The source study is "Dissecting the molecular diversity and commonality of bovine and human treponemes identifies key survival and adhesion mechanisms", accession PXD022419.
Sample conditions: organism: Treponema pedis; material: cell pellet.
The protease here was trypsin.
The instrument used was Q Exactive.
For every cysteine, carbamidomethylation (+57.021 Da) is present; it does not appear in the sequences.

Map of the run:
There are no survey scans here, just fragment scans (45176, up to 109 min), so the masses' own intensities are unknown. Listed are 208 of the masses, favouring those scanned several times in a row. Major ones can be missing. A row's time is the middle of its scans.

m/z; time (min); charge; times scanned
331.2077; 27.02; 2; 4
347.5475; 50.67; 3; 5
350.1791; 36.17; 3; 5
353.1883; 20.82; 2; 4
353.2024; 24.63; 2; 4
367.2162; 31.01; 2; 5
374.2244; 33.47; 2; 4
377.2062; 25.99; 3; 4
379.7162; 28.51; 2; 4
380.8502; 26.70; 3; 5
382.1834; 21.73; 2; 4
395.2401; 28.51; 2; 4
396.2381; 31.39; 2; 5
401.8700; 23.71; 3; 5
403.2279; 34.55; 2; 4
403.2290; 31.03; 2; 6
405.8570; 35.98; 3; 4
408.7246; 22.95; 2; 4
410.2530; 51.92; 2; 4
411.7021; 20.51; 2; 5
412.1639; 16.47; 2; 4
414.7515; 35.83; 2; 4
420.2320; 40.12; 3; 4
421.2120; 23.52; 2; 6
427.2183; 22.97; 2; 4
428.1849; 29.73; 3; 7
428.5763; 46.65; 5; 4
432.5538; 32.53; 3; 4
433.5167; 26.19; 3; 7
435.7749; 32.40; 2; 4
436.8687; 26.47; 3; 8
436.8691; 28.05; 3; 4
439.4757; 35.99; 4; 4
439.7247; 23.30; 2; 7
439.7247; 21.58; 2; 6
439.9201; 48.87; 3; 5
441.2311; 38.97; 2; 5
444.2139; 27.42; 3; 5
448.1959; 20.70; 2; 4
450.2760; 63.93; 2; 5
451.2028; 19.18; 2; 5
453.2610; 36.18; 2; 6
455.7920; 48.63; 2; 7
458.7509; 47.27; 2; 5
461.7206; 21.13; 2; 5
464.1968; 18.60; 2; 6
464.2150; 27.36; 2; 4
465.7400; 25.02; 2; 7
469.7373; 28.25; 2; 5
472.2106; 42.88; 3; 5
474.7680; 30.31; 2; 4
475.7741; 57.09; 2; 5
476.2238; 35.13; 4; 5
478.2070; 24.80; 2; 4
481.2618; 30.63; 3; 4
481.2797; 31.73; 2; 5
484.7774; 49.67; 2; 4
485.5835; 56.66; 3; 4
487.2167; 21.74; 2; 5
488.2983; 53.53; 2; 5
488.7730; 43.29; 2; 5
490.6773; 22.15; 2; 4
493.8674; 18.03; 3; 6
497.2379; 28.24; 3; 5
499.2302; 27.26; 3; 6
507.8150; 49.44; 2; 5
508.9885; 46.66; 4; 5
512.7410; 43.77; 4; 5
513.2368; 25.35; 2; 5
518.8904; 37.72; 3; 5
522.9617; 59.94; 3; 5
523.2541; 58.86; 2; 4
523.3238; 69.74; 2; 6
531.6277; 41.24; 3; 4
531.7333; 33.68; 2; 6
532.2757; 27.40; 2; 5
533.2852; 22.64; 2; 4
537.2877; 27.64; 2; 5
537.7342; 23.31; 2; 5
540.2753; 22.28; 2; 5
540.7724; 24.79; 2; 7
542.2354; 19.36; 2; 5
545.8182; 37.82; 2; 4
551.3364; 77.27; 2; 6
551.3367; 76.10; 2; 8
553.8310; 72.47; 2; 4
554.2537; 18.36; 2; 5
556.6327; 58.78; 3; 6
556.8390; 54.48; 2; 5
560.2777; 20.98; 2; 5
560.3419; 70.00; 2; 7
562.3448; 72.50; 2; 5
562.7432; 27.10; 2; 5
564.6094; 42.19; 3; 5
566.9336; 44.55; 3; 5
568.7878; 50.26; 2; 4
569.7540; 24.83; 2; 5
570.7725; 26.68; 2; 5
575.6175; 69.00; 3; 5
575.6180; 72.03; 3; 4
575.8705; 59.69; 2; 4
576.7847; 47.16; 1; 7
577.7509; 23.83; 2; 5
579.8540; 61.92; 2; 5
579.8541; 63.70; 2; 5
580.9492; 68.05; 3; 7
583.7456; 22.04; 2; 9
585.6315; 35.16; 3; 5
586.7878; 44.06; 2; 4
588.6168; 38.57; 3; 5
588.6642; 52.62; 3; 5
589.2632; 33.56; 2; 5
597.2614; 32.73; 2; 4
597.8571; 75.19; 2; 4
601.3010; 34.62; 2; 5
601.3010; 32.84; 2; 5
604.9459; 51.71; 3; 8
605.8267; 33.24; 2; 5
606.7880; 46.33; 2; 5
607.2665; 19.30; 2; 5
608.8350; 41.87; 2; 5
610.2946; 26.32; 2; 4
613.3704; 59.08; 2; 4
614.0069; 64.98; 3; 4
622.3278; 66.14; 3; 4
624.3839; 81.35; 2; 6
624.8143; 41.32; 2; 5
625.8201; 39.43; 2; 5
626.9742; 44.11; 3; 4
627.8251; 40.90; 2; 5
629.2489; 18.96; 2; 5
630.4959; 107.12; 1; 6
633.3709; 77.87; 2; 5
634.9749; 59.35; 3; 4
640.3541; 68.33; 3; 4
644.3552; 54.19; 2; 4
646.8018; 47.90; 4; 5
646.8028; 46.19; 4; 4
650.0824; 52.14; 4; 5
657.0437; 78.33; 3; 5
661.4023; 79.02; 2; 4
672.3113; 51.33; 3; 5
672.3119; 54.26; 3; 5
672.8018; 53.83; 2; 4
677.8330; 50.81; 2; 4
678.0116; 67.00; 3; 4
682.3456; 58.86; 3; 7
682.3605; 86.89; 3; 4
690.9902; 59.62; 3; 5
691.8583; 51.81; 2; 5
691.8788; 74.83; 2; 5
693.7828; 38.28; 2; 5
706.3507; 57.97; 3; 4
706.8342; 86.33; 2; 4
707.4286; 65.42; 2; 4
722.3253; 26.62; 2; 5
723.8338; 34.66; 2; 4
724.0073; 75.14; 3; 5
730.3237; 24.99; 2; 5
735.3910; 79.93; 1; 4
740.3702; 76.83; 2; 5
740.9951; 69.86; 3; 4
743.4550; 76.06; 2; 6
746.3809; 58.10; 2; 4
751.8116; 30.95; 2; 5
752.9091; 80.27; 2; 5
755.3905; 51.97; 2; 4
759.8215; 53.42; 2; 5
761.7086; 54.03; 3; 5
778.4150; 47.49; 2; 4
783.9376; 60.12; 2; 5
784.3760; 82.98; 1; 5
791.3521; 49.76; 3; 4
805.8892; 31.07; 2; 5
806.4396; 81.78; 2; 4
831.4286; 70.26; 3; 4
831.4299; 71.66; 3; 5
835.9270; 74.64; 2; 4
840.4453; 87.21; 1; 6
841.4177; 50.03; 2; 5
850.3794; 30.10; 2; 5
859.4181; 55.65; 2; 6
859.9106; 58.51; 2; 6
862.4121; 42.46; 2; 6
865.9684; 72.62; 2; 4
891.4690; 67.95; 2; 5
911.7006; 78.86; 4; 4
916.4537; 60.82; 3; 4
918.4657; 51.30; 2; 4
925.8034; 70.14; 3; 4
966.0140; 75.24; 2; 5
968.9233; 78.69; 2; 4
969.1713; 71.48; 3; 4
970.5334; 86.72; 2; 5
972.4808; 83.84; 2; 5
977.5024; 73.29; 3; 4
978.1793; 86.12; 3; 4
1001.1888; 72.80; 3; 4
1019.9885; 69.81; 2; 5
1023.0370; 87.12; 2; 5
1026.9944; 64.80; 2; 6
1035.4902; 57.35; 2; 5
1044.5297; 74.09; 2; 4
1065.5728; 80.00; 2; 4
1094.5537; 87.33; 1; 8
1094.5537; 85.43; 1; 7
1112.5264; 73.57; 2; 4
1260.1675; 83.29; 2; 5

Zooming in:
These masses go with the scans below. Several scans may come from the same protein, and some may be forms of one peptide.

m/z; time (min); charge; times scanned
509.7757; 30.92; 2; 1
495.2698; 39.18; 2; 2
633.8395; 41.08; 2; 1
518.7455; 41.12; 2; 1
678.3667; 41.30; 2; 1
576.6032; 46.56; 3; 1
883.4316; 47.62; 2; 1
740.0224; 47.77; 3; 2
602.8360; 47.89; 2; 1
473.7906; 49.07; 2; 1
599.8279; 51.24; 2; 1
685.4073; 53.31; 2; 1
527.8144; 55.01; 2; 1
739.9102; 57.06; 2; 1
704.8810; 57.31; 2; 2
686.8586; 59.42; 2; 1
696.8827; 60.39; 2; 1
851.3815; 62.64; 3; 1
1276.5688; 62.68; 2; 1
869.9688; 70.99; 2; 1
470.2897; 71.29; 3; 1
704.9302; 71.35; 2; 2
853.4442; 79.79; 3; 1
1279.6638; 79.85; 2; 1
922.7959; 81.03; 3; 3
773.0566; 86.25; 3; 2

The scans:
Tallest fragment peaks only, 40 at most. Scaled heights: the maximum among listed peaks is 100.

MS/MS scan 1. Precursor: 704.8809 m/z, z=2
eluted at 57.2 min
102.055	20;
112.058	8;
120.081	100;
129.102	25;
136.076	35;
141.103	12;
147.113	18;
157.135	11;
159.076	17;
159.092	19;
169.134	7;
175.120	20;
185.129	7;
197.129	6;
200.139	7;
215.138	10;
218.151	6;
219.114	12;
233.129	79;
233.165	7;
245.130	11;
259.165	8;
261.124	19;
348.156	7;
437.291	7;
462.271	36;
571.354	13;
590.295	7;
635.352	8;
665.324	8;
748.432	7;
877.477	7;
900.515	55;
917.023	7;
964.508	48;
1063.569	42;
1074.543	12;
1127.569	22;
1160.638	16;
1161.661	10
Best candidate: IAPYSEILM(ox)LSR
Probability: 99%
Could also be: nothing close
Assigned peaks: 175.120 is y1 | 635.352 is y5 | 748.432 is y6 | 877.477 is y7 | 964.508 is y8 | 1127.569 is y9 | 185.129 is b2 | 571.354 is y5-CH4SO | 900.515 is y8-CH4SO | 1063.569 is y9-CH4SO | 157.135 is a2 | 348.156 is int. PYS | 102.055 is immonium E | 136.076 is immonium Y

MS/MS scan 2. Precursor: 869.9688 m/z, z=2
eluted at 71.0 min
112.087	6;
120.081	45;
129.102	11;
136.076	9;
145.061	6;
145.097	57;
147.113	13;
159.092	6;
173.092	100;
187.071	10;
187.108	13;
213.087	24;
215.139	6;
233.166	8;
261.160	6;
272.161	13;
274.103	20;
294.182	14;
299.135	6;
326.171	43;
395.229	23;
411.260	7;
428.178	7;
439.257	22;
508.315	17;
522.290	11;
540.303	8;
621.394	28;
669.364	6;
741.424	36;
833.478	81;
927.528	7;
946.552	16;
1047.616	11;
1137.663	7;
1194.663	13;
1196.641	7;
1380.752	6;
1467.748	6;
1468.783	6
Best candidate: TAVSGEFTLPDILTFK
Probability: 99%
Could also be: nothing close
Assigned peaks: 147.113 is y1 | 294.182 is y2 | 395.229 is y3 | 508.315 is y4 | 621.394 is y5 | 833.478 is y7 | 946.552 is y8 | 1047.616 is y9 | 1194.663 is y10 | 1380.752 is y12 | 1467.748 is y13 | 173.092 is b2 | 272.161 is b3 | 129.102 is y1-H2O | 145.097 is a2 | 145.061 is int. SG | 187.071 is int. GE | 187.108 is int. VS | 213.087 is int. PD | 215.139 is int. TL | 274.103 is int. SGE | 326.171 is int. LPD | 439.257 is int. LPDI | 540.303 is int. PDILT | 120.081 is immonium F

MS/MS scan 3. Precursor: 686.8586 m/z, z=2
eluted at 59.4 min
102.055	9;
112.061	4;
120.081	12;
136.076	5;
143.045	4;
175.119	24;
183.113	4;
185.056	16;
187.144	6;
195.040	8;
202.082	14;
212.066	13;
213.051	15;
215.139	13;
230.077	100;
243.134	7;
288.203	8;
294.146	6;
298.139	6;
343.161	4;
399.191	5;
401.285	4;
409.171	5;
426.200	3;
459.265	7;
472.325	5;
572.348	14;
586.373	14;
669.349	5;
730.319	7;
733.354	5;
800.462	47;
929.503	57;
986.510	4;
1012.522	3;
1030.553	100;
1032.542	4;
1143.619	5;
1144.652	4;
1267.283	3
Best candidate: DNLTEDVNALIR
Probability: 99%
Could also be: nothing close
Assigned peaks: 175.119 is y1 | 288.203 is y2 | 401.285 is y3 | 472.325 is y4 | 586.373 is y5 | 800.462 is y7 | 929.503 is y8 | 1030.553 is y9 | 230.077 is b2 | 343.161 is b3 | 212.066 is b2-H2O | 213.051 is b2-NH3 | 426.200 is b4-H2O | 202.082 is a2 | 187.144 is int. LT-CO | 215.139 is int. LT | 102.055 is immonium E

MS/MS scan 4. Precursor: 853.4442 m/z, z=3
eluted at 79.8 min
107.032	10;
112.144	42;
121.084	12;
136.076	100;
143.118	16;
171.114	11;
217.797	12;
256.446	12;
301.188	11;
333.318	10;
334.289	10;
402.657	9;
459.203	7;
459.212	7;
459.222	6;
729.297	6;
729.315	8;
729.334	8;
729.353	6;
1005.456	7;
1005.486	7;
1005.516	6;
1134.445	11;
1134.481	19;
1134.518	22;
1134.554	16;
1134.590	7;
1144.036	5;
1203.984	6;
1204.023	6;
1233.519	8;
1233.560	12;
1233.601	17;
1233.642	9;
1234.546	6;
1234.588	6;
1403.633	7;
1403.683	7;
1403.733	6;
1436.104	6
Best candidate: LTDEIALLQSAGIVEYLNNYYR
Probability: 90%
Could also be: nothing close
Assigned peaks: 729.334 is y5 | 1005.486 is y7 | 1134.518 is y8 | 1233.601 is y9 | 1403.683 is y11 | 459.212 is b4 | 729.353 is y12-NH3++ | 136.076 is immonium Y

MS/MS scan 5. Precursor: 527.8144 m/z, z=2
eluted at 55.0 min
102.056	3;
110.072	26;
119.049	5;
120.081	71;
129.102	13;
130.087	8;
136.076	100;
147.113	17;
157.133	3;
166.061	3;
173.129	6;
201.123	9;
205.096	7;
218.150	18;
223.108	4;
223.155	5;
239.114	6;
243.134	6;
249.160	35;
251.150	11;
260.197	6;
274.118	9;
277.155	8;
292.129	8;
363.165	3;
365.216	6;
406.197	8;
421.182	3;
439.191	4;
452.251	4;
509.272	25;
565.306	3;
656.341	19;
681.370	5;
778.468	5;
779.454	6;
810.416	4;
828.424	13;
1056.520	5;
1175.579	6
Best candidate: YIELYILK
Probability: 98%
Could also be: nothing close
Assigned peaks: 147.113 is y1 | 260.197 is y2 | 778.468 is y6 | 277.155 is b2 | 406.197 is b3 | 129.102 is y1-H2O | 130.087 is y1-NH3 | 249.160 is a2 | 102.056 is immonium E | 136.076 is immonium Y
Further peaks fit a co-eluting peptide: YLLHTAEVFGSFAK, 3+, precursor 528.28. Ions: 218.150 is y2 | 365.216 is y3 | 452.251 is y4 | 509.272 is y5 | 656.341 is y6 | 828.424 is b7

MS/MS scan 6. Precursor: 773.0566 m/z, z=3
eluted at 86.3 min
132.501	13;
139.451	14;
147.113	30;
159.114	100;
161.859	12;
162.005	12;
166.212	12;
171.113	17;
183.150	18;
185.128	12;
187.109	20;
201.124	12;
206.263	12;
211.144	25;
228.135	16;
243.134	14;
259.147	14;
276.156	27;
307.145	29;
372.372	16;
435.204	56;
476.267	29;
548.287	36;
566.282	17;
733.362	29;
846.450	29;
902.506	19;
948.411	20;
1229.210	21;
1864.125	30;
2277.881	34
Best candidate: SVGGTDLGM(ox)NPLEALLNALGACK
Probability: 90%
Could also be: nothing close
Assigned peaks: 147.113 is y1 | 307.145 is y2 | 435.204 is y4 | 548.287 is y5 | 733.362 is y7 | 846.450 is y8 | 187.109 is b2 | 948.411 is b10 | 159.114 is a2 | 171.113 is int. LG | 183.150 is int. PL-CO | 185.128 is int. AL | 211.144 is int. PL | 228.135 is int. LN | 243.134 is int. LE

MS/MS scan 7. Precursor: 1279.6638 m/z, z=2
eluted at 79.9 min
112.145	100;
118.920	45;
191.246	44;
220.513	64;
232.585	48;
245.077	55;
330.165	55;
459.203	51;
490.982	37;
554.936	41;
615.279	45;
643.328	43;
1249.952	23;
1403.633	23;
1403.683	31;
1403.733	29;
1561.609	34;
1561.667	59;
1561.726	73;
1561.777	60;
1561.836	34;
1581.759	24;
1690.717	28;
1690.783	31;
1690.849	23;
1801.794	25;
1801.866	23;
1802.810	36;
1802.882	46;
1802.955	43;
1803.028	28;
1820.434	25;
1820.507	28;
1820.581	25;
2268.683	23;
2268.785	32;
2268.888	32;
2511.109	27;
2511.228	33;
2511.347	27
Best candidate: LTDEIALLQSAGIVEYLNNYYR
Probability: 90%
Could also be: nothing close
Assigned peaks: 615.279 is y4 | 1403.683 is y11 | 1561.777 is y13 | 1802.882 is y15 | 330.165 is b3 | 459.203 is b4 | 643.328 is b6

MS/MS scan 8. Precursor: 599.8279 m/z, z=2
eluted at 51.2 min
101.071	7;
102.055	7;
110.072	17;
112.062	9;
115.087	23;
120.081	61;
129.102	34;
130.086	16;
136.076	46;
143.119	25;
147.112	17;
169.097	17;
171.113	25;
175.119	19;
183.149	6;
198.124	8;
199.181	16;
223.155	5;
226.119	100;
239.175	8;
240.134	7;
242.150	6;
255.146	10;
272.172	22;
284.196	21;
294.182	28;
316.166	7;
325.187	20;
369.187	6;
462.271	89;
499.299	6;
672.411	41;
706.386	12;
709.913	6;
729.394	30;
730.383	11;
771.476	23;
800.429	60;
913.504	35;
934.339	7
Best candidate: DSPQVPLPAFK
Probability: 90%
Could also be: nothing close
Assigned peaks: 147.112 is y1 | 294.182 is y2 | 462.271 is y4 | 672.411 is y6 | 771.476 is y7 | 129.102 is y1-H2O | 130.086 is y1-NH3 | 316.166 is int. PAF | 325.187 is int. PQV | 101.071 is immonium Q | 120.081 is immonium F
Further peaks fit a co-eluting peptide: GLLLAETLNPR, 2+, precursor 598.85. Ions: 171.113 is b2 | 175.119 is y1 | 272.172 is y2 | 284.196 is b3 | 499.299 is y4 | 729.394 is y6 | 800.429 is y7 | 913.504 is y8

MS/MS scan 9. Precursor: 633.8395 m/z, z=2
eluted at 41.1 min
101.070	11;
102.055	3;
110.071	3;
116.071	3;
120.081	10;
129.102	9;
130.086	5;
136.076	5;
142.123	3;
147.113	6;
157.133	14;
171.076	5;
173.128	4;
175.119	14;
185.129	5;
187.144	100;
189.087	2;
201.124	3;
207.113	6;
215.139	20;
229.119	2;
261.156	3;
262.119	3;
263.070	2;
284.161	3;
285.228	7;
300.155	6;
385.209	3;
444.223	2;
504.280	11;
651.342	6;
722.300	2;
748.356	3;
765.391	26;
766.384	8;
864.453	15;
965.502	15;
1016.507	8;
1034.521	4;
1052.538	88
Best candidate: TLSTVNFTVER
Probability: 99%
Could also be: nothing close
Assigned peaks: 175.119 is y1 | 504.280 is y4 | 651.342 is y5 | 765.391 is y6 | 965.502 is y8 | 1052.538 is y9 | 215.139 is b2 | 864.453 is b8 | 748.356 is y6-NH3 | 1034.521 is y9-H2O | 284.161 is b3-H2O | 385.209 is b4-H2O | 187.144 is a2 | 171.076 is int. ST-H2O | 173.128 is int. LS-CO | 189.087 is int. ST | 201.124 is int. LS | 229.119 is int. VE | 262.119 is int. NF | 102.055 is immonium E | 120.081 is immonium F

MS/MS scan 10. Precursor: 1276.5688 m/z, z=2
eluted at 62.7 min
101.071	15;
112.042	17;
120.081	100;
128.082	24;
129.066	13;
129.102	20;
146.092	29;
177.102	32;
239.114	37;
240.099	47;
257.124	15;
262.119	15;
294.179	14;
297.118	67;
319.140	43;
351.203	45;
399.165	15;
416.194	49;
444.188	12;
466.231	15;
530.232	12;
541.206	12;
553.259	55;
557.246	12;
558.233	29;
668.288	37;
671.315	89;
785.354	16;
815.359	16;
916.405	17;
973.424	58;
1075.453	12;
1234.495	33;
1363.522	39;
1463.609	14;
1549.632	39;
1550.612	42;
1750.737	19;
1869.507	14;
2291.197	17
Best candidate: QQGFNLDSISVECTGTFDSDGFK
Probability: 99%
Could also be: nothing close
Assigned peaks: 294.179 is y2 | 351.203 is y3 | 466.231 is y4 | 553.259 is y5 | 668.288 is y6 | 815.359 is y7 | 916.405 is y8 | 973.424 is y9 | 1234.495 is y11 | 1363.522 is y12 | 1549.632 is y14 | 257.124 is b2 | 129.102 is y1-H2O | 239.114 is b2-H2O | 240.099 is b2-NH3 | 297.118 is b3-NH3 | 444.188 is b4-NH3 | 557.246 is b5-H2O | 558.233 is b5-NH3 | 671.315 is b6-NH3 | 785.354 is b7-H2O | 101.071 is a1 | 262.119 is int. FN | 319.140 is int. GFN | 120.081 is immonium F

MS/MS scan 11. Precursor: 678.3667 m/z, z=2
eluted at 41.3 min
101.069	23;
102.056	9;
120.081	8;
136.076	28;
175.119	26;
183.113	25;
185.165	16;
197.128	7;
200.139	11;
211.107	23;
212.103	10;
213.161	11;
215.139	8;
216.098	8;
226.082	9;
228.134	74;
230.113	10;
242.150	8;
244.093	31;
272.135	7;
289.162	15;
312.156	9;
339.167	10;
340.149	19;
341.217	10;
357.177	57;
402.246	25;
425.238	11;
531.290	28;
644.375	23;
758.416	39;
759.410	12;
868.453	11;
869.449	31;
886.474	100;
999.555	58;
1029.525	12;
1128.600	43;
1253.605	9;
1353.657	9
Best candidate: LNEIQNLEINR
Probability: 99%
Could also be: nothing close
Assigned peaks: 175.119 is y1 | 289.162 is y2 | 402.246 is y3 | 531.290 is y4 | 644.375 is y5 | 758.416 is y6 | 886.474 is y7 | 999.555 is y8 | 1128.600 is y9 | 228.134 is b2 | 357.177 is b3 | 272.135 is y2-NH3 | 869.449 is y7-NH3 | 211.107 is b2-NH3 | 339.167 is b3-H2O | 340.149 is b3-NH3 | 200.139 is a2 | 216.098 is int. NE-CO | 226.082 is int. NE-H2O | 242.150 is int. IQ | 244.093 is int. NE | 102.056 is immonium E

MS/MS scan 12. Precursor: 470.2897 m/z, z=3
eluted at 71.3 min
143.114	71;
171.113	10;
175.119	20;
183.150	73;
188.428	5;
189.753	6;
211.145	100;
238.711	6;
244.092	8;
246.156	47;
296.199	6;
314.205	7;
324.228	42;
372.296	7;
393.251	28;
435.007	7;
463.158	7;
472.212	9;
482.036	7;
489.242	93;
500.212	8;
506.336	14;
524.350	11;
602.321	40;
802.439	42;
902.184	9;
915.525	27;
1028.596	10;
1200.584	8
Best candidate: AVPLIISLINEAR
Probability: 99%
Could also be: nothing close
Assigned peaks: 175.119 is y1 | 246.156 is y2 | 489.242 is y4 | 602.321 is y5 | 802.439 is y7 | 915.525 is y8 | 1028.596 is y9 | 171.113 is b2 | 472.212 is y4-NH3 | 183.150 is int. PL-CO | 211.145 is int. PL | 244.092 is int. NE | 296.199 is int. IIS-H2O | 314.205 is int. IIS | 324.228 is int. PLI

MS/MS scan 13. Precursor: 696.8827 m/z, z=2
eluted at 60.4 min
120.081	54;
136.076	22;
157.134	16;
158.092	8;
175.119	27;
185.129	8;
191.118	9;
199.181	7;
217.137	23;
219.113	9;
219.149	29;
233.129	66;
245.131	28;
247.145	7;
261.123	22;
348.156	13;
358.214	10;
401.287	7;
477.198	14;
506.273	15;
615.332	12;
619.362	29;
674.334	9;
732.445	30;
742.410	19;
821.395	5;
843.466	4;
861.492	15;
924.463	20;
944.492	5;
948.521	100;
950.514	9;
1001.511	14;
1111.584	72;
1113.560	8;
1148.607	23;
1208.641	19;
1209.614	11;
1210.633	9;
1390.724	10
Compared with scan 1, this peptide measures about 16.00 Da lighter. The peaks in common include that scan's b2 and y1. Moved by the same mass: that scan's y5 to 619.362, y6 to 732.445, y7 to 861.492, y8 to 948.521, y9 to 1111.584.
Best candidate: IAPYSEILMLSR
Probability: 99%
Could also be: nothing close
Assigned peaks: 175.119 is y1 | 506.273 is y4 | 619.362 is y5 | 732.445 is y6 | 861.492 is y7 | 948.521 is y8 | 1111.584 is y9 | 1208.641 is y10 | 185.129 is b2 | 158.092 is y1-NH3 | 358.214 is y3-NH3 | 843.466 is y7-H2O | 157.134 is a2 | 217.137 is int. LM-CO | 233.129 is int. PY-CO | 245.131 is int. LM | 261.123 is int. PY | 348.156 is int. PYS | 477.198 is int. PYSE | 136.076 is immonium Y

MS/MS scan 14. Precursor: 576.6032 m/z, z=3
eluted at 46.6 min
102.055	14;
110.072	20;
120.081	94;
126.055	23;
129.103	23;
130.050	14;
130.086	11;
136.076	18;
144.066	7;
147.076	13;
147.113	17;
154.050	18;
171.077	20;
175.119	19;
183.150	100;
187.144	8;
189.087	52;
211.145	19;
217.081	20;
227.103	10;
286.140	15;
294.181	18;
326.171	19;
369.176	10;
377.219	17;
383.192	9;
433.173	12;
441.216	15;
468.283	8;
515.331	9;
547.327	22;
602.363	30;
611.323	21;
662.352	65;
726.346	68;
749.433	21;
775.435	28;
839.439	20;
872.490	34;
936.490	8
Best candidate: DDSM(ox)KDEAAFSNLIR
Probability: 90%
Could also be: nothing close
Assigned peaks: 175.119 is y1 | 515.331 is y4 | 602.363 is y5 | 749.433 is y6 | 102.055 is immonium E | 120.081 is immonium F
Further peaks fit a co-eluting peptide: SEPIDGLM(ox)FK, 2+, precursor 576.79. Ions: 147.113 is y1 | 217.081 is b2 | 294.181 is y2 | 441.216 is y3 | 611.323 is y5 | 726.346 is y6 | 839.439 is y7 | 936.490 is y8

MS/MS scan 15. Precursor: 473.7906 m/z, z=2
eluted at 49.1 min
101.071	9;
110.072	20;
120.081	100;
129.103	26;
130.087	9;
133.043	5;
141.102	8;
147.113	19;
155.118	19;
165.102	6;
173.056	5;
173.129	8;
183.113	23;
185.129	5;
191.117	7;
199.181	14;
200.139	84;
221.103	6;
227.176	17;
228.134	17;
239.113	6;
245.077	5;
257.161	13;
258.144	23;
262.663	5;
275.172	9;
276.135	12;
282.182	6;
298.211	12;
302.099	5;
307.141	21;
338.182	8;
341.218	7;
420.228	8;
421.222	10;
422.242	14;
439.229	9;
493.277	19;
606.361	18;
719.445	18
Best candidate: NLLLAFQK
Probability: 99%
Could also be: nothing close
Assigned peaks: 147.113 is y1 | 275.172 is y2 | 422.242 is y3 | 493.277 is y4 | 606.361 is y5 | 719.445 is y6 | 228.134 is b2 | 341.218 is b3 | 129.103 is y1-H2O | 130.087 is y1-NH3 | 257.161 is y2-H2O | 258.144 is y2-NH3 | 200.139 is a2 | 185.129 is int. LA | 199.181 is int. LL-CO | 227.176 is int. LL | 276.135 is int. FQ | 298.211 is int. LLA | 101.071 is immonium Q | 120.081 is immonium F

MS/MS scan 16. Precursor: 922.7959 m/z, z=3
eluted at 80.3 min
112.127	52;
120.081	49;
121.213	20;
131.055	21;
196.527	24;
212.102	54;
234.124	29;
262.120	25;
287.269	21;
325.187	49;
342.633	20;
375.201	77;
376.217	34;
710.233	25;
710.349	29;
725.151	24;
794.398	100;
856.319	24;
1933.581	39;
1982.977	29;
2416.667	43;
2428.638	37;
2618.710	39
Best candidate: NFLYSLDYSGDIPNLIFPGTYTAGK
Probability: 60%
Could also be: nothing close
Assigned peaks: 376.217 is y4 | 794.398 is y8 | 262.120 is b2 | 375.201 is b3 | 234.124 is a2 | 325.187 is int. IPN | 120.081 is immonium F

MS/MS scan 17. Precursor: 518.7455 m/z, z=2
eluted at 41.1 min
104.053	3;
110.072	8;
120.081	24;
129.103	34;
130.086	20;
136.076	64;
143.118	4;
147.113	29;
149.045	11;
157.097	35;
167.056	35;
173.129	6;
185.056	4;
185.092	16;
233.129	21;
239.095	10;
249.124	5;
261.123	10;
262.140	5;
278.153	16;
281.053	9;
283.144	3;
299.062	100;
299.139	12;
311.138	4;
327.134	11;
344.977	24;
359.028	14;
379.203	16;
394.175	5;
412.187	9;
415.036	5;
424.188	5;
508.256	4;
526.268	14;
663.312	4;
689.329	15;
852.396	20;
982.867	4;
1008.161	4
Best candidate: SPYYFTMK
Probability: 99%
Could also be: nothing close
Assigned peaks: 147.113 is y1 | 278.153 is y2 | 379.203 is y3 | 526.268 is y4 | 689.329 is y5 | 852.396 is y6 | 185.092 is b2 | 129.103 is y1-H2O | 130.086 is y1-NH3 | 261.123 is y2-NH3 | 508.256 is y4-H2O | 157.097 is a2 | 249.124 is int. FT | 283.144 is int. YF-CO | 299.139 is int. YY-CO | 311.138 is int. YF | 327.134 is int. YY | 394.175 is int. YFT-H2O | 412.187 is int. YFT | 424.188 is int. PYY | 104.053 is immonium M | 120.081 is immonium F | 136.076 is immonium Y

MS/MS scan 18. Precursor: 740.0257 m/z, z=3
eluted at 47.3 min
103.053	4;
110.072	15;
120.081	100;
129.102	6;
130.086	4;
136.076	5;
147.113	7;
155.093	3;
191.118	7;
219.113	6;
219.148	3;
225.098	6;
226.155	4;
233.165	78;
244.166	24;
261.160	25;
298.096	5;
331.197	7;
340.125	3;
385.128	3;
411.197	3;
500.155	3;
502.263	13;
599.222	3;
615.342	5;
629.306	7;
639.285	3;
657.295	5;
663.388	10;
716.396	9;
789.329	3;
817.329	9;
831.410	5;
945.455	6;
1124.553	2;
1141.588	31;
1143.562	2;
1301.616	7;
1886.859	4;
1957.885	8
Best candidate: FIAFVDSHCPVNDTIGNSPK
Probability: 99%
Could also be: nothing close
Assigned peaks: 147.113 is y1 | 244.166 is y2 | 331.197 is y3 | 502.263 is y5 | 615.342 is y6 | 716.396 is y7 | 831.410 is y8 | 945.455 is y9 | 1141.588 is y11 | 1301.616 is y12 | 1886.859 is y17 | 1957.885 is y18 | 261.160 is b2 | 129.102 is y1-H2O | 130.086 is y1-NH3 | 226.155 is y2-H2O | 1124.553 is y11-NH3 | 233.165 is a2 | 191.118 is int. AF-CO | 219.113 is int. AF | 225.098 is int. SH | 298.096 is int. HC | 340.125 is int. DSH | 385.128 is int. SHC | 500.155 is int. DSHC | 110.072 is immonium H | 120.081 is immonium F

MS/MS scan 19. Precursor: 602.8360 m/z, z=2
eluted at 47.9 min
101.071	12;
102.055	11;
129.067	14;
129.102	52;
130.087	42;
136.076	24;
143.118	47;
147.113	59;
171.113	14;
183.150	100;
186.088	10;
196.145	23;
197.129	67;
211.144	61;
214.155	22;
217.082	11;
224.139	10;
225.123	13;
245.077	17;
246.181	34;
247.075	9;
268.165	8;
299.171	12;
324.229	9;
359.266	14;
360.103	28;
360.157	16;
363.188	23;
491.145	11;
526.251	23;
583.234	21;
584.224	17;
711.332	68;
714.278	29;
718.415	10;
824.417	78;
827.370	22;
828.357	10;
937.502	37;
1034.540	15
Best candidate: GIPLLGQYSEK
Probability: 99%
Could also be: nothing close
Assigned peaks: 147.113 is y1 | 363.188 is y3 | 526.251 is y4 | 711.332 is y6 | 824.417 is y7 | 937.502 is y8 | 171.113 is b2 | 268.165 is b3 | 129.102 is y1-H2O | 130.087 is y1-NH3 | 143.118 is a2 | 299.171 is int. LGQ | 324.229 is int. IPL | 101.071 is immonium Q | 102.055 is immonium E | 136.076 is immonium Y

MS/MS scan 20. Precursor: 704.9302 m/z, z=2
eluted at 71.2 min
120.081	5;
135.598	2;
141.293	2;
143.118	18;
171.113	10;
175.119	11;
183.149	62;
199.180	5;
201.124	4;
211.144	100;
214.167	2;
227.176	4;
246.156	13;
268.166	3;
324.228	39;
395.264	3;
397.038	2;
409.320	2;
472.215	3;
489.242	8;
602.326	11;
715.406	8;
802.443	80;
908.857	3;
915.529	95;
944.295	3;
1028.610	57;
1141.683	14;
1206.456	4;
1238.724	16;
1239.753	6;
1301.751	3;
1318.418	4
Same neutral mass as scan 12, in a different charge state and at about the same time. Recurring here: that scan's b2, y1, y2, y4, y5, y7, y8 and y9.
Best candidate: AVPLIISLINEAR
Probability: 99%
Could also be: nothing close
Assigned peaks: 175.119 is y1 | 246.156 is y2 | 489.242 is y4 | 602.326 is y5 | 715.406 is y6 | 802.443 is y7 | 915.529 is y8 | 1028.610 is y9 | 171.113 is b2 | 268.166 is b3 | 472.215 is y4-NH3 | 143.118 is a2 | 183.149 is int. PL-CO | 199.180 is int. LI-CO | 201.124 is int. IS | 211.144 is int. PL | 227.176 is int. LI | 324.228 is int. PLI

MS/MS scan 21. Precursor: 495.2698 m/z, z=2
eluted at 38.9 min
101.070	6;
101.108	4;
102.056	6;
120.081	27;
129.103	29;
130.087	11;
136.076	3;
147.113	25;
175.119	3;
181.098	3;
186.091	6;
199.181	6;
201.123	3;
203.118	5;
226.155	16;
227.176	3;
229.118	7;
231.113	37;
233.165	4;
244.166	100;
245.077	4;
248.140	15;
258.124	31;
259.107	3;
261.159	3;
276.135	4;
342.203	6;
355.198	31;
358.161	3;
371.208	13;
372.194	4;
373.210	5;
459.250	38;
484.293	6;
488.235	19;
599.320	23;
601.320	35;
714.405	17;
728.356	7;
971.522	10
Best candidate: QFILDEPK
Probability: 99%
Could also be: nothing close
Assigned peaks: 147.113 is y1 | 244.166 is y2 | 373.210 is y3 | 488.235 is y4 | 601.320 is y5 | 714.405 is y6 | 276.135 is b2 | 129.103 is y1-H2O | 130.087 is y1-NH3 | 226.155 is y2-H2O | 355.198 is y3-H2O | 258.124 is b2-H2O | 259.107 is b2-NH3 | 371.208 is b3-H2O | 372.194 is b3-NH3 | 484.293 is b4-H2O | 599.320 is b5-H2O | 728.356 is b6-H2O | 101.070 is a1 | 248.140 is a2 | 199.181 is int. IL-CO | 201.123 is int. LD-CO | 227.176 is int. IL | 229.118 is int. LD | 233.165 is int. FI-CO | 245.077 is int. DE | 261.159 is int. FI | 342.203 is int. ILD | 358.161 is int. LDE | 101.108 is immonium K | 102.056 is immonium E | 120.081 is immonium F

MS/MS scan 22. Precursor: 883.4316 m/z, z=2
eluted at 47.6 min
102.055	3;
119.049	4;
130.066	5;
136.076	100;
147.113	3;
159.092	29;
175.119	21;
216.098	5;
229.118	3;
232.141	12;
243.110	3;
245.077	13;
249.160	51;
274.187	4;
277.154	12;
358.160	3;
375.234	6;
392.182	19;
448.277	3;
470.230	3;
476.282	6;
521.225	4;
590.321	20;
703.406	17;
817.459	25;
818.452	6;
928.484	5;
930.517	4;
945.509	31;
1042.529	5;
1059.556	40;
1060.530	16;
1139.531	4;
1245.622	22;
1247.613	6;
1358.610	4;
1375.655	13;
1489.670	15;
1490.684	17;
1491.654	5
Best candidate: YLDEWNQNLNTTVR
Probability: 99%
Could also be: nothing close
Assigned peaks: 175.119 is y1 | 274.187 is y2 | 375.234 is y3 | 476.282 is y4 | 590.321 is y5 | 703.406 is y6 | 817.459 is y7 | 945.509 is y8 | 1059.556 is y9 | 1245.622 is y10 | 277.154 is b2 | 392.182 is b3 | 521.225 is b4 | 928.484 is y8-NH3 | 1042.529 is y9-NH3 | 249.160 is a2 | 216.098 is int. NT | 229.118 is int. LD | 243.110 is int. NQ | 245.077 is int. DE | 358.160 is int. LDE | 102.055 is immonium E | 136.076 is immonium Y | 159.092 is immonium W

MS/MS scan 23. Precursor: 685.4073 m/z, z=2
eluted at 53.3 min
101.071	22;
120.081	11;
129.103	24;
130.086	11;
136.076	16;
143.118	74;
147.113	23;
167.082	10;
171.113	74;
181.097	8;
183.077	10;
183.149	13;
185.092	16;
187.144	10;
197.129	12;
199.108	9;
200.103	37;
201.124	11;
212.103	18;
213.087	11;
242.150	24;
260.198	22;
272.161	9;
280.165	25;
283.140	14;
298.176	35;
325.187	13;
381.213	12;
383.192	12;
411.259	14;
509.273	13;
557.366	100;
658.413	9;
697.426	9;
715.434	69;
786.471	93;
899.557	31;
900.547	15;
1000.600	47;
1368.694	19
Best candidate: GLAQTLAGTPSLLK
Probability: 99%
Could also be: nothing close
Assigned peaks: 147.113 is y1 | 260.198 is y2 | 557.366 is y5 | 658.413 is y6 | 715.434 is y7 | 786.471 is y8 | 899.557 is y9 | 1000.600 is y10 | 171.113 is b2 | 242.150 is b3 | 129.103 is y1-H2O | 130.086 is y1-NH3 | 697.426 is y7-H2O | 143.118 is a2 | 167.082 is int. PS-H2O | 181.097 is int. TP-H2O | 185.092 is int. PS | 199.108 is int. TP | 200.103 is int. AQ | 201.124 is int. SL | 280.165 is int. PSL-H2O | 298.176 is int. PSL | 411.259 is int. PSLL | 101.071 is immonium Q

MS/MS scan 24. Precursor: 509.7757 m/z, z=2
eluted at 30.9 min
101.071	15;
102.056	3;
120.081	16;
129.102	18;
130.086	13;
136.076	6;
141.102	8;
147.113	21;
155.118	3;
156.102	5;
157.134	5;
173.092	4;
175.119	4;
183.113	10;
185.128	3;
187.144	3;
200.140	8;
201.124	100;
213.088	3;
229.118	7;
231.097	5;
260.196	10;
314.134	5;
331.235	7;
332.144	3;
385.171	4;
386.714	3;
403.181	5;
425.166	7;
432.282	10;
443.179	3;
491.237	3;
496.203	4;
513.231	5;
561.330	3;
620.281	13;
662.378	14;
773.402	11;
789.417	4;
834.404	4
Best candidate: DLQTETALK
Probability: 99%
Could also be: nothing close
Assigned peaks: 147.113 is y1 | 260.196 is y2 | 331.235 is y3 | 432.282 is y4 | 561.330 is y5 | 662.378 is y6 | 229.118 is b2 | 129.102 is y1-H2O | 130.086 is y1-NH3 | 773.402 is y7-NH3 | 386.714 is y7-H2O++ | 201.124 is a2 | 157.134 is int. AL-CO | 173.092 is int. TA | 185.128 is int. AL | 213.088 is int. TE-H2O | 231.097 is int. TE | 314.134 is int. TET-H2O | 332.144 is int. TET | 403.181 is int. TETA | 101.071 is immonium Q | 102.056 is immonium E

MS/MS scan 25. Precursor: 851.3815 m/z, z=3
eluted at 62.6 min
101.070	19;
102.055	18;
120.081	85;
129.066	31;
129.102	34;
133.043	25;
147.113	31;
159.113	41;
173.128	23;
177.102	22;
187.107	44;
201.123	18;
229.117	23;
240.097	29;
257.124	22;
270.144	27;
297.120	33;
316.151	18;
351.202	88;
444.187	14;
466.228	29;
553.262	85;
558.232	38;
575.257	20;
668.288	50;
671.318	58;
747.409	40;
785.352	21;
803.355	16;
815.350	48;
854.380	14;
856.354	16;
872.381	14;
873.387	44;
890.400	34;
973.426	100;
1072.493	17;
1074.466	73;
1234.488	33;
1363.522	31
The same neutral mass as scan 10, at another charge and at about the same time. The peaks in common include scan 10's b2, y3, y4, y5, y6, y7, y9 and y11.
Best candidate: QQGFNLDSISVECTGTFDSDGFK
Probability: 99%
Could also be: nothing close
Assigned peaks: 147.113 is y1 | 351.202 is y3 | 466.228 is y4 | 553.262 is y5 | 668.288 is y6 | 815.350 is y7 | 973.426 is y9 | 1074.466 is y10 | 1234.488 is y11 | 257.124 is b2 | 575.257 is b5 | 890.400 is b8 | 129.102 is y1-H2O | 240.097 is b2-NH3 | 297.120 is b3-NH3 | 444.187 is b4-NH3 | 558.232 is b5-NH3 | 671.318 is b6-NH3 | 785.352 is b7-H2O | 872.381 is b8-H2O | 1072.493 is b10-H2O | 101.070 is a1 | 159.113 is int. SV-CO | 173.128 is int. SI-CO | 187.107 is int. SV | 201.123 is int. SI | 229.117 is int. LD | 316.151 is int. LDS | 102.055 is immonium E | 120.081 is immonium F | 133.043 is immonium C(cam)

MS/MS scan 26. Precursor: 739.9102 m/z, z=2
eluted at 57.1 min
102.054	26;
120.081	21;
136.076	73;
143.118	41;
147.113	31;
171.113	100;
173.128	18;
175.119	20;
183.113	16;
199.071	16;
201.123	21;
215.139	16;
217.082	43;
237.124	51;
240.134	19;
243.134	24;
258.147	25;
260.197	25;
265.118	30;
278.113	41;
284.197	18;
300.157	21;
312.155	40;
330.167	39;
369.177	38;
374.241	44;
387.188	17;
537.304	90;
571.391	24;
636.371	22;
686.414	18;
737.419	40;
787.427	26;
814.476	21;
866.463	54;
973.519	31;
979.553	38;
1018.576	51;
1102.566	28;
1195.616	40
Best candidate: IGLSEIETVYNIK
Probability: 99%
Could also be: nothing close
Assigned peaks: 147.113 is y1 | 260.197 is y2 | 374.241 is y3 | 537.304 is y4 | 636.371 is y5 | 737.419 is y6 | 866.463 is y7 | 979.553 is y8 | 1195.616 is y10 | 171.113 is b2 | 284.197 is b3 | 143.118 is a2 | 173.128 is int. LS-CO | 183.113 is int. LS-H2O | 199.071 is int. SE-H2O | 201.123 is int. LS | 215.139 is int. EI-CO | 217.082 is int. SE | 240.134 is int. GLS-H2O | 243.134 is int. EI | 258.147 is int. GLS | 278.113 is int. YN | 312.155 is int. LSE-H2O | 330.167 is int. LSE | 387.188 is int. GLSE | 102.054 is immonium E | 136.076 is immonium Y

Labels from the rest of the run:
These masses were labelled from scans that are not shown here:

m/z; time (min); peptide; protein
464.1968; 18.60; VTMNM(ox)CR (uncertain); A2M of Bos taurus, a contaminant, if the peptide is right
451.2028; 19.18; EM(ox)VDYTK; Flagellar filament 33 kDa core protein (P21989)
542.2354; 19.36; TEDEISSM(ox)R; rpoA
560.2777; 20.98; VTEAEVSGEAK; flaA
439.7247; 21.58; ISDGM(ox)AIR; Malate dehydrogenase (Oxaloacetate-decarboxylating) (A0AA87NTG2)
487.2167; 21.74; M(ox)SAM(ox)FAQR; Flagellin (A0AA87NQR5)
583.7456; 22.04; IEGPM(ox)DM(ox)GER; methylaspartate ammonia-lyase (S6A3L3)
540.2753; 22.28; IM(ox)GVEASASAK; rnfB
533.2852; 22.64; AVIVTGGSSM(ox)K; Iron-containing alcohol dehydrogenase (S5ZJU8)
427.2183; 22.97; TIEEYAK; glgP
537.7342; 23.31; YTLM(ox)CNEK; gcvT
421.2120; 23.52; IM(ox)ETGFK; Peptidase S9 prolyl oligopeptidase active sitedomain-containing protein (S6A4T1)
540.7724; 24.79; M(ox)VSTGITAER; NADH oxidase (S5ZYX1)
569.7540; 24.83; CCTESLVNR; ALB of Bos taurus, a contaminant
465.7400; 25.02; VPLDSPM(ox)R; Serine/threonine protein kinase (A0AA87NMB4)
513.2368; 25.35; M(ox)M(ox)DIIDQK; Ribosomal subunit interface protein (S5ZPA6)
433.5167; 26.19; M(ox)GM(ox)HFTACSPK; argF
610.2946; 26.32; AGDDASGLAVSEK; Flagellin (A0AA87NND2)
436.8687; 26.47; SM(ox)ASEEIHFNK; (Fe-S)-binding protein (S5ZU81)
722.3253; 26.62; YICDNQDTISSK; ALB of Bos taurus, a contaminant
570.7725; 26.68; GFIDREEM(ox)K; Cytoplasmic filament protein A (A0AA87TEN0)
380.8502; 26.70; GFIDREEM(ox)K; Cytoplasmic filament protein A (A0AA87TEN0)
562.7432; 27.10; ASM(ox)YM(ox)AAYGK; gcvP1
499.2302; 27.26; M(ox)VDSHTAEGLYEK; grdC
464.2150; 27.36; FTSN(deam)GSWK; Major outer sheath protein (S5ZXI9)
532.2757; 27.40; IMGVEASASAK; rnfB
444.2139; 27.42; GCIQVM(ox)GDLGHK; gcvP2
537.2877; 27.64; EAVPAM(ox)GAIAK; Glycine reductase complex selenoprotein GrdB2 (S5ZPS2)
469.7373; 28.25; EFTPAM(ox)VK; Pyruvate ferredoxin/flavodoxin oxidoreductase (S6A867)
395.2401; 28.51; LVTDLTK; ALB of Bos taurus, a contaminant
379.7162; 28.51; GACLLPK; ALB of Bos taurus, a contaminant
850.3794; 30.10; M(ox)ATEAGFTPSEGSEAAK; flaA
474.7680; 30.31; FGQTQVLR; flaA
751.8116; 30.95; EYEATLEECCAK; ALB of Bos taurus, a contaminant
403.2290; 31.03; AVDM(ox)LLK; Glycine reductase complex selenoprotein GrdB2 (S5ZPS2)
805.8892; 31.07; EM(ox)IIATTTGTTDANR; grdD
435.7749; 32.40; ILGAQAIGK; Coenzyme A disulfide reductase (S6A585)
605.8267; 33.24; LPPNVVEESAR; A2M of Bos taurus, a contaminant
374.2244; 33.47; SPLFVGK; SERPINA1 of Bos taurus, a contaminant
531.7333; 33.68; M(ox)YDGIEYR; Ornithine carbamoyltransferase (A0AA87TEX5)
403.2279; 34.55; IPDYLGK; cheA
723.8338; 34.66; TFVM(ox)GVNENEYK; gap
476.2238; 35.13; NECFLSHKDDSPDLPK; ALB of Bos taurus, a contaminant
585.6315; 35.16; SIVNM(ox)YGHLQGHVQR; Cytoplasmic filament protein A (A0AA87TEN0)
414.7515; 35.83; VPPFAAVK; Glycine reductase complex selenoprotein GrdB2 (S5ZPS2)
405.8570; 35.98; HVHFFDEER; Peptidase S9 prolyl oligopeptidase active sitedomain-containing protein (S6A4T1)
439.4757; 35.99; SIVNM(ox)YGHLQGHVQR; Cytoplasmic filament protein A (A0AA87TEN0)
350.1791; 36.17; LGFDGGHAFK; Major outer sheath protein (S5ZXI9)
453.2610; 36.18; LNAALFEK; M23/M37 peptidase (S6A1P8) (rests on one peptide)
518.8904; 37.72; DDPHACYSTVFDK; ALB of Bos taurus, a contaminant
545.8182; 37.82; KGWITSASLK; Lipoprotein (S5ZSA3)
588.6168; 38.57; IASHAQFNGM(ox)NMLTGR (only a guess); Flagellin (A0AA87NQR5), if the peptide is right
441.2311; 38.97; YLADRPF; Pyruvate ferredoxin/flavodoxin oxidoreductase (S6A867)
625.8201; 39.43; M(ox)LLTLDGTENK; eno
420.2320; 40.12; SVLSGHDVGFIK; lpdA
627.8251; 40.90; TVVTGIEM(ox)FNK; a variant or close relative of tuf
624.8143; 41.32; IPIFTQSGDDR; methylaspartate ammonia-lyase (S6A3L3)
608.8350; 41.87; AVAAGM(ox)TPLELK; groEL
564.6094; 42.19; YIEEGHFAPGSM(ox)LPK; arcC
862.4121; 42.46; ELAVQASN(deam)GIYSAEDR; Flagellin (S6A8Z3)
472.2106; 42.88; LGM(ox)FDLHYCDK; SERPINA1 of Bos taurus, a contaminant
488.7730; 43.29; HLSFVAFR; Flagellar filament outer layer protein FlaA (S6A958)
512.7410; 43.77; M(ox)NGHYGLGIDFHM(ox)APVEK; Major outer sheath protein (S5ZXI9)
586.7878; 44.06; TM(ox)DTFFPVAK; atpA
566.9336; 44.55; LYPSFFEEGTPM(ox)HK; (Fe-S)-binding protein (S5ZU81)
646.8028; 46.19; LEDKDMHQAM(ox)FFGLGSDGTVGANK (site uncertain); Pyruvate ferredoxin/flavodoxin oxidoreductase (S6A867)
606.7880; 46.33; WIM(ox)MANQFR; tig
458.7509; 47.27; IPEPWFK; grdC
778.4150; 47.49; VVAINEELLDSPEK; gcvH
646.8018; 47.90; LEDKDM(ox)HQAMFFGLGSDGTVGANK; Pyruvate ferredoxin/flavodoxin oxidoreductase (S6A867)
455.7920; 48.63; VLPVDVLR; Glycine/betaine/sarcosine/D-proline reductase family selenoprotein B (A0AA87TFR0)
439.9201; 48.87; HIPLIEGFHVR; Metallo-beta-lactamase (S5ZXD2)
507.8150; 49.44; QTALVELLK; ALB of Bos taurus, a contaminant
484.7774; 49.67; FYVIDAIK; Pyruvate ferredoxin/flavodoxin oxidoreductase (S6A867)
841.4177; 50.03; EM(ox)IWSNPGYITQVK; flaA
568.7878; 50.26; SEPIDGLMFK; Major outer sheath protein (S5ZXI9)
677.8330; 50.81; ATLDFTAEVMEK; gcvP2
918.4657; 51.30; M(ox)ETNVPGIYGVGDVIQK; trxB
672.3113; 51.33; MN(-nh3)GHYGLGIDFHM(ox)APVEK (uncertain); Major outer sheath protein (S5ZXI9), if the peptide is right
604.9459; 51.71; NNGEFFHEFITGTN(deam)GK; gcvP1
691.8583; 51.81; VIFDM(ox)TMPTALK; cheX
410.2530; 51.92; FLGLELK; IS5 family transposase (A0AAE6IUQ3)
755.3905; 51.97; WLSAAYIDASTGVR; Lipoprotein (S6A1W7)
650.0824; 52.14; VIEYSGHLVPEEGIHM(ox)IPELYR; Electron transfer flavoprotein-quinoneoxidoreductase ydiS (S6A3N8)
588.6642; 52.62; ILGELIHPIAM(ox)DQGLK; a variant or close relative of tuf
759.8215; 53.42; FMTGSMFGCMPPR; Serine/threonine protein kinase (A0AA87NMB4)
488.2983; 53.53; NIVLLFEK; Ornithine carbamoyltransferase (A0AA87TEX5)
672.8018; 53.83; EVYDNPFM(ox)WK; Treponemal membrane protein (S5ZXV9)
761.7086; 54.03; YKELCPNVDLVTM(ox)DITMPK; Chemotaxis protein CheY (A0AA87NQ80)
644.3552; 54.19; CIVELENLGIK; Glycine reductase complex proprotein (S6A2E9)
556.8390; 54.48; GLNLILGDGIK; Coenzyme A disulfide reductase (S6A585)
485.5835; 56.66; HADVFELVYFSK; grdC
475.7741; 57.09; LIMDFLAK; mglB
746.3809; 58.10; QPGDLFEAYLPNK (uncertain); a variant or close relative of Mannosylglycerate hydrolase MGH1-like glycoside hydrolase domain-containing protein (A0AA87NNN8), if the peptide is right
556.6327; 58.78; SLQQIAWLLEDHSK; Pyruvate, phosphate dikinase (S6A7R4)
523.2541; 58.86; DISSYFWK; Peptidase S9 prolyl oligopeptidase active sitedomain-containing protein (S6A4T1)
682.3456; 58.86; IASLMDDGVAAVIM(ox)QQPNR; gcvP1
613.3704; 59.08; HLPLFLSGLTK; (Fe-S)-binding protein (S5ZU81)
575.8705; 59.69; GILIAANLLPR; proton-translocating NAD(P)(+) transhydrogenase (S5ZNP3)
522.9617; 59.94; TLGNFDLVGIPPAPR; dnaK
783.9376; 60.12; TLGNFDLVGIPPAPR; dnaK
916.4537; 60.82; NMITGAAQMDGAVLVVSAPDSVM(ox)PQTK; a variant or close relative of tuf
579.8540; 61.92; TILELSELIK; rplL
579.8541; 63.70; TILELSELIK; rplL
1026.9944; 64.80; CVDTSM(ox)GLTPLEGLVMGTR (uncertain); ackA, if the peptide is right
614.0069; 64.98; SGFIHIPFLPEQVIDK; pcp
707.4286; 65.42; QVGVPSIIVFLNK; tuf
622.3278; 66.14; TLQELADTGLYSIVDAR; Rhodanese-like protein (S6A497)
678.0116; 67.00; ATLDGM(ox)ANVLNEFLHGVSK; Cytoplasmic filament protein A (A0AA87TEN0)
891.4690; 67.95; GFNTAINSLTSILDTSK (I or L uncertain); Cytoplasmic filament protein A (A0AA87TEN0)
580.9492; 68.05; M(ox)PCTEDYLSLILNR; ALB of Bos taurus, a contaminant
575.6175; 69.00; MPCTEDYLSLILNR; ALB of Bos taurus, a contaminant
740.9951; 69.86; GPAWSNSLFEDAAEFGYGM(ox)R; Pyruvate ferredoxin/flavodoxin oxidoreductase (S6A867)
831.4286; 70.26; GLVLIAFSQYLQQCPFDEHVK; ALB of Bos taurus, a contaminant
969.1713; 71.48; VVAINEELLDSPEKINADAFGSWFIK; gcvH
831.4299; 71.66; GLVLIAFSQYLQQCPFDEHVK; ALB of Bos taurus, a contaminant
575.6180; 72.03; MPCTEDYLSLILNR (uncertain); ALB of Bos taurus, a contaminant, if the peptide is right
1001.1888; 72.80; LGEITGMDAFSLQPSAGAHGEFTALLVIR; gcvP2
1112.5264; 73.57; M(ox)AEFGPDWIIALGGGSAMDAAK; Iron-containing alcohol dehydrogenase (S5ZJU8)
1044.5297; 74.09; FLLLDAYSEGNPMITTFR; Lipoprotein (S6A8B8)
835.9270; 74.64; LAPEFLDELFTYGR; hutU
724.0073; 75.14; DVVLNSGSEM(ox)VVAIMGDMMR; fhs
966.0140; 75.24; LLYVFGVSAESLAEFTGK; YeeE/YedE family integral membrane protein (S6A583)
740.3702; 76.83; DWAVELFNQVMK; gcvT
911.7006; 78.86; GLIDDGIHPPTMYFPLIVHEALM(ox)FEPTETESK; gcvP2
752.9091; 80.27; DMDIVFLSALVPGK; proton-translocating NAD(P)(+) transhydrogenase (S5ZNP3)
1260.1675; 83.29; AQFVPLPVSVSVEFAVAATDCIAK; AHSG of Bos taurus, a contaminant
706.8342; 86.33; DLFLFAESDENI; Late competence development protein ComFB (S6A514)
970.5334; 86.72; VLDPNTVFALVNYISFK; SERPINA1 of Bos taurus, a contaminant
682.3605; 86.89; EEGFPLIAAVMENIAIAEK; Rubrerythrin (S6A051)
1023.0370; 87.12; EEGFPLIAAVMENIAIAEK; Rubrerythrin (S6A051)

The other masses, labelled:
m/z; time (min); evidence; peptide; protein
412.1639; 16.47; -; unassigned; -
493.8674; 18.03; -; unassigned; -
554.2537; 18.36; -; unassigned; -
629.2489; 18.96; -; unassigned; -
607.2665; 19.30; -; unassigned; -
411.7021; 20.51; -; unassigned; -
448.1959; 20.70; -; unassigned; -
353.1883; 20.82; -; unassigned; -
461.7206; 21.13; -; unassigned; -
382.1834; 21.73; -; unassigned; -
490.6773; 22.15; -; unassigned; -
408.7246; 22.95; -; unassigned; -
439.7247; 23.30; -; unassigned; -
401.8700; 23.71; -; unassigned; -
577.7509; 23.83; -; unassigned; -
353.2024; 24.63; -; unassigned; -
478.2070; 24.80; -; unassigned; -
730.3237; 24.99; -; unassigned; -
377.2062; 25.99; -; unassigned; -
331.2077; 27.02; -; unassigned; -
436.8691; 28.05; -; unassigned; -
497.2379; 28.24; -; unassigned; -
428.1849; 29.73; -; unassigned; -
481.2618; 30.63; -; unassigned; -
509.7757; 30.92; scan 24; DLQTETALK; Uncharacterized protein (S6A885)
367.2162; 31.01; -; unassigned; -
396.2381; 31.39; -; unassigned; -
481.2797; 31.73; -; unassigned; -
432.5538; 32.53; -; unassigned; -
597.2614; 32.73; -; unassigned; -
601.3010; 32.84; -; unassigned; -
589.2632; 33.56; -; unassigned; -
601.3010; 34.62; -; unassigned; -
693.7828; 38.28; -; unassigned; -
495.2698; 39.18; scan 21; QFILDEPK; OsmC family protein (S6A3N6)
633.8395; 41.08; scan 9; TLSTVNFTVER; Uncharacterized protein (S6A885)
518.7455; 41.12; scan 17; SPYYFTMK; Uncharacterized protein (S6A885)
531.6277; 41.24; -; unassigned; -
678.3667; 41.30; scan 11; LNEIQNLEINR; Uncharacterized protein (S6A885)
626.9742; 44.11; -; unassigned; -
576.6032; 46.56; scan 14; DDSM(ox)KDEAAFSNLIR; Uncharacterized protein (S6A885)
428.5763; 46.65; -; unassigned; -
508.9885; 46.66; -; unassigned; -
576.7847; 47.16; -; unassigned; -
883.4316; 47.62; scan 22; YLDEWNQNLNTTVR; Uncharacterized protein (S6A885)
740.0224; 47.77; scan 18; FIAFVDSHCPVNDTIGNSPK; OsmC family protein (S6A3N6)
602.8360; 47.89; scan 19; GIPLLGQYSEK; Uncharacterized protein (S6A885)
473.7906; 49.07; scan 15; NLLLAFQK; Uncharacterized protein (S6A885)
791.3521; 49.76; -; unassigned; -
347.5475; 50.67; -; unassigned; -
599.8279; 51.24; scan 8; DSPQVPLPAFK; Uncharacterized protein (S6A885)
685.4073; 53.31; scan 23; GLAQTLAGTPSLLK; Uncharacterized protein (S6A885)
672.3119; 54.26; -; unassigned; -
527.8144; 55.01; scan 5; YIELYILK; Uncharacterized protein (S6A885)
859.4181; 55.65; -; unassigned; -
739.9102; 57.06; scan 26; IGLSEIETVYNIK; OsmC family protein (S6A3N6)
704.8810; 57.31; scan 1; IAPYSEILM(ox)LSR; Uncharacterized protein (S6A885)
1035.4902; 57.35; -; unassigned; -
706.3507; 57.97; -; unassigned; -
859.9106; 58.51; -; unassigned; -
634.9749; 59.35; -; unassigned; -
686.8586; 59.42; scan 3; DNLTEDVNALIR; Uncharacterized protein (S6A885)
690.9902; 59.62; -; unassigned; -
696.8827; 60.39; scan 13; IAPYSEILMLSR; Uncharacterized protein (S6A885)
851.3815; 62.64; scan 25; QQGFNLDSISVECTGTFDSDGFK; OsmC family protein (S6A3N6)
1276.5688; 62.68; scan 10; QQGFNLDSISVECTGTFDSDGFK; OsmC family protein (S6A3N6)
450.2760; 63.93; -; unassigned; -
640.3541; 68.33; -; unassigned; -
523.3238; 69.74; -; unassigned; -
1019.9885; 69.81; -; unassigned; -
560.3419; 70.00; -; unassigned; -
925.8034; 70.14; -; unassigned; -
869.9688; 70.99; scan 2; TAVSGEFTLPDILTFK; Uncharacterized protein (S6A885)
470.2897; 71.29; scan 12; AVPLIISLINEAR; Uncharacterized protein (S6A885)
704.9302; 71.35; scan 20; AVPLIISLINEAR; Uncharacterized protein (S6A885)
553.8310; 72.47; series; probably a PEG-type polymer or detergent, one of a series with steps of C2H4O; -
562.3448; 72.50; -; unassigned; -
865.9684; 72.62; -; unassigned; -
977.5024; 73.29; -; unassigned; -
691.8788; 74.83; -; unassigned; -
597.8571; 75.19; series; probably a PEG-type polymer or detergent, one of a series with steps of C2H4O; -
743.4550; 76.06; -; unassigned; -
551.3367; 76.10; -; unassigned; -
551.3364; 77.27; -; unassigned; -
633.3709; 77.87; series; probably a PEG-type polymer or detergent, one of a series with steps of C2H4O; -
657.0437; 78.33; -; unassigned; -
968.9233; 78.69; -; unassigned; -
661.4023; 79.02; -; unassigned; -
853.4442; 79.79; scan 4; LTDEIALLQSAGIVEYLNNYYR; Uncharacterized protein (S6A885)
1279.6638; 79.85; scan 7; LTDEIALLQSAGIVEYLNNYYR; Uncharacterized protein (S6A885)
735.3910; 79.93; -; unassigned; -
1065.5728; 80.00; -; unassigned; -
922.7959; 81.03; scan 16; NFLYSLDYSGDIPNLIFPGTYTAGK (uncertain); Uncharacterized protein (S6A885), if the peptide is right
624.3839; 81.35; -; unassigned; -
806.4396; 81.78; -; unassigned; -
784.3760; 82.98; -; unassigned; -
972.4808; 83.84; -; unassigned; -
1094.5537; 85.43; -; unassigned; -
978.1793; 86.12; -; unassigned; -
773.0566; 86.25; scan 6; SVGGTDLGM(ox)NPLEALLNALGACK; OsmC family protein (S6A3N6)
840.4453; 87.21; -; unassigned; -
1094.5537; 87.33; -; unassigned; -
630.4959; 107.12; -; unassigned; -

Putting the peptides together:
- Scans 1, 2, 3, 4, 5, 7, 8, 9, 11, 12, 13, 14, 15, 17, 19, 20, 22, 23 and 24: 16 peptides of Uncharacterized protein (TPE_0893, S6A885, Treponema pedis). These scans cover residues 7-17, 237-258, 264-288, 298-308, 318-333, 347-359, 380-394, 422-432, 439-450, 531-556, 565-575, 578-591 and 601-608 of its 614 residues. Scan 16 may belong here too.
- Scans 6, 10, 18, 21, 25 and 26: 5 peptides of OsmC family protein (TPE_1236, S6A3N6, Treponema pedis). These scans cover residues 28-58, 68-90, 98-110 and 121-140 of its 148 residues.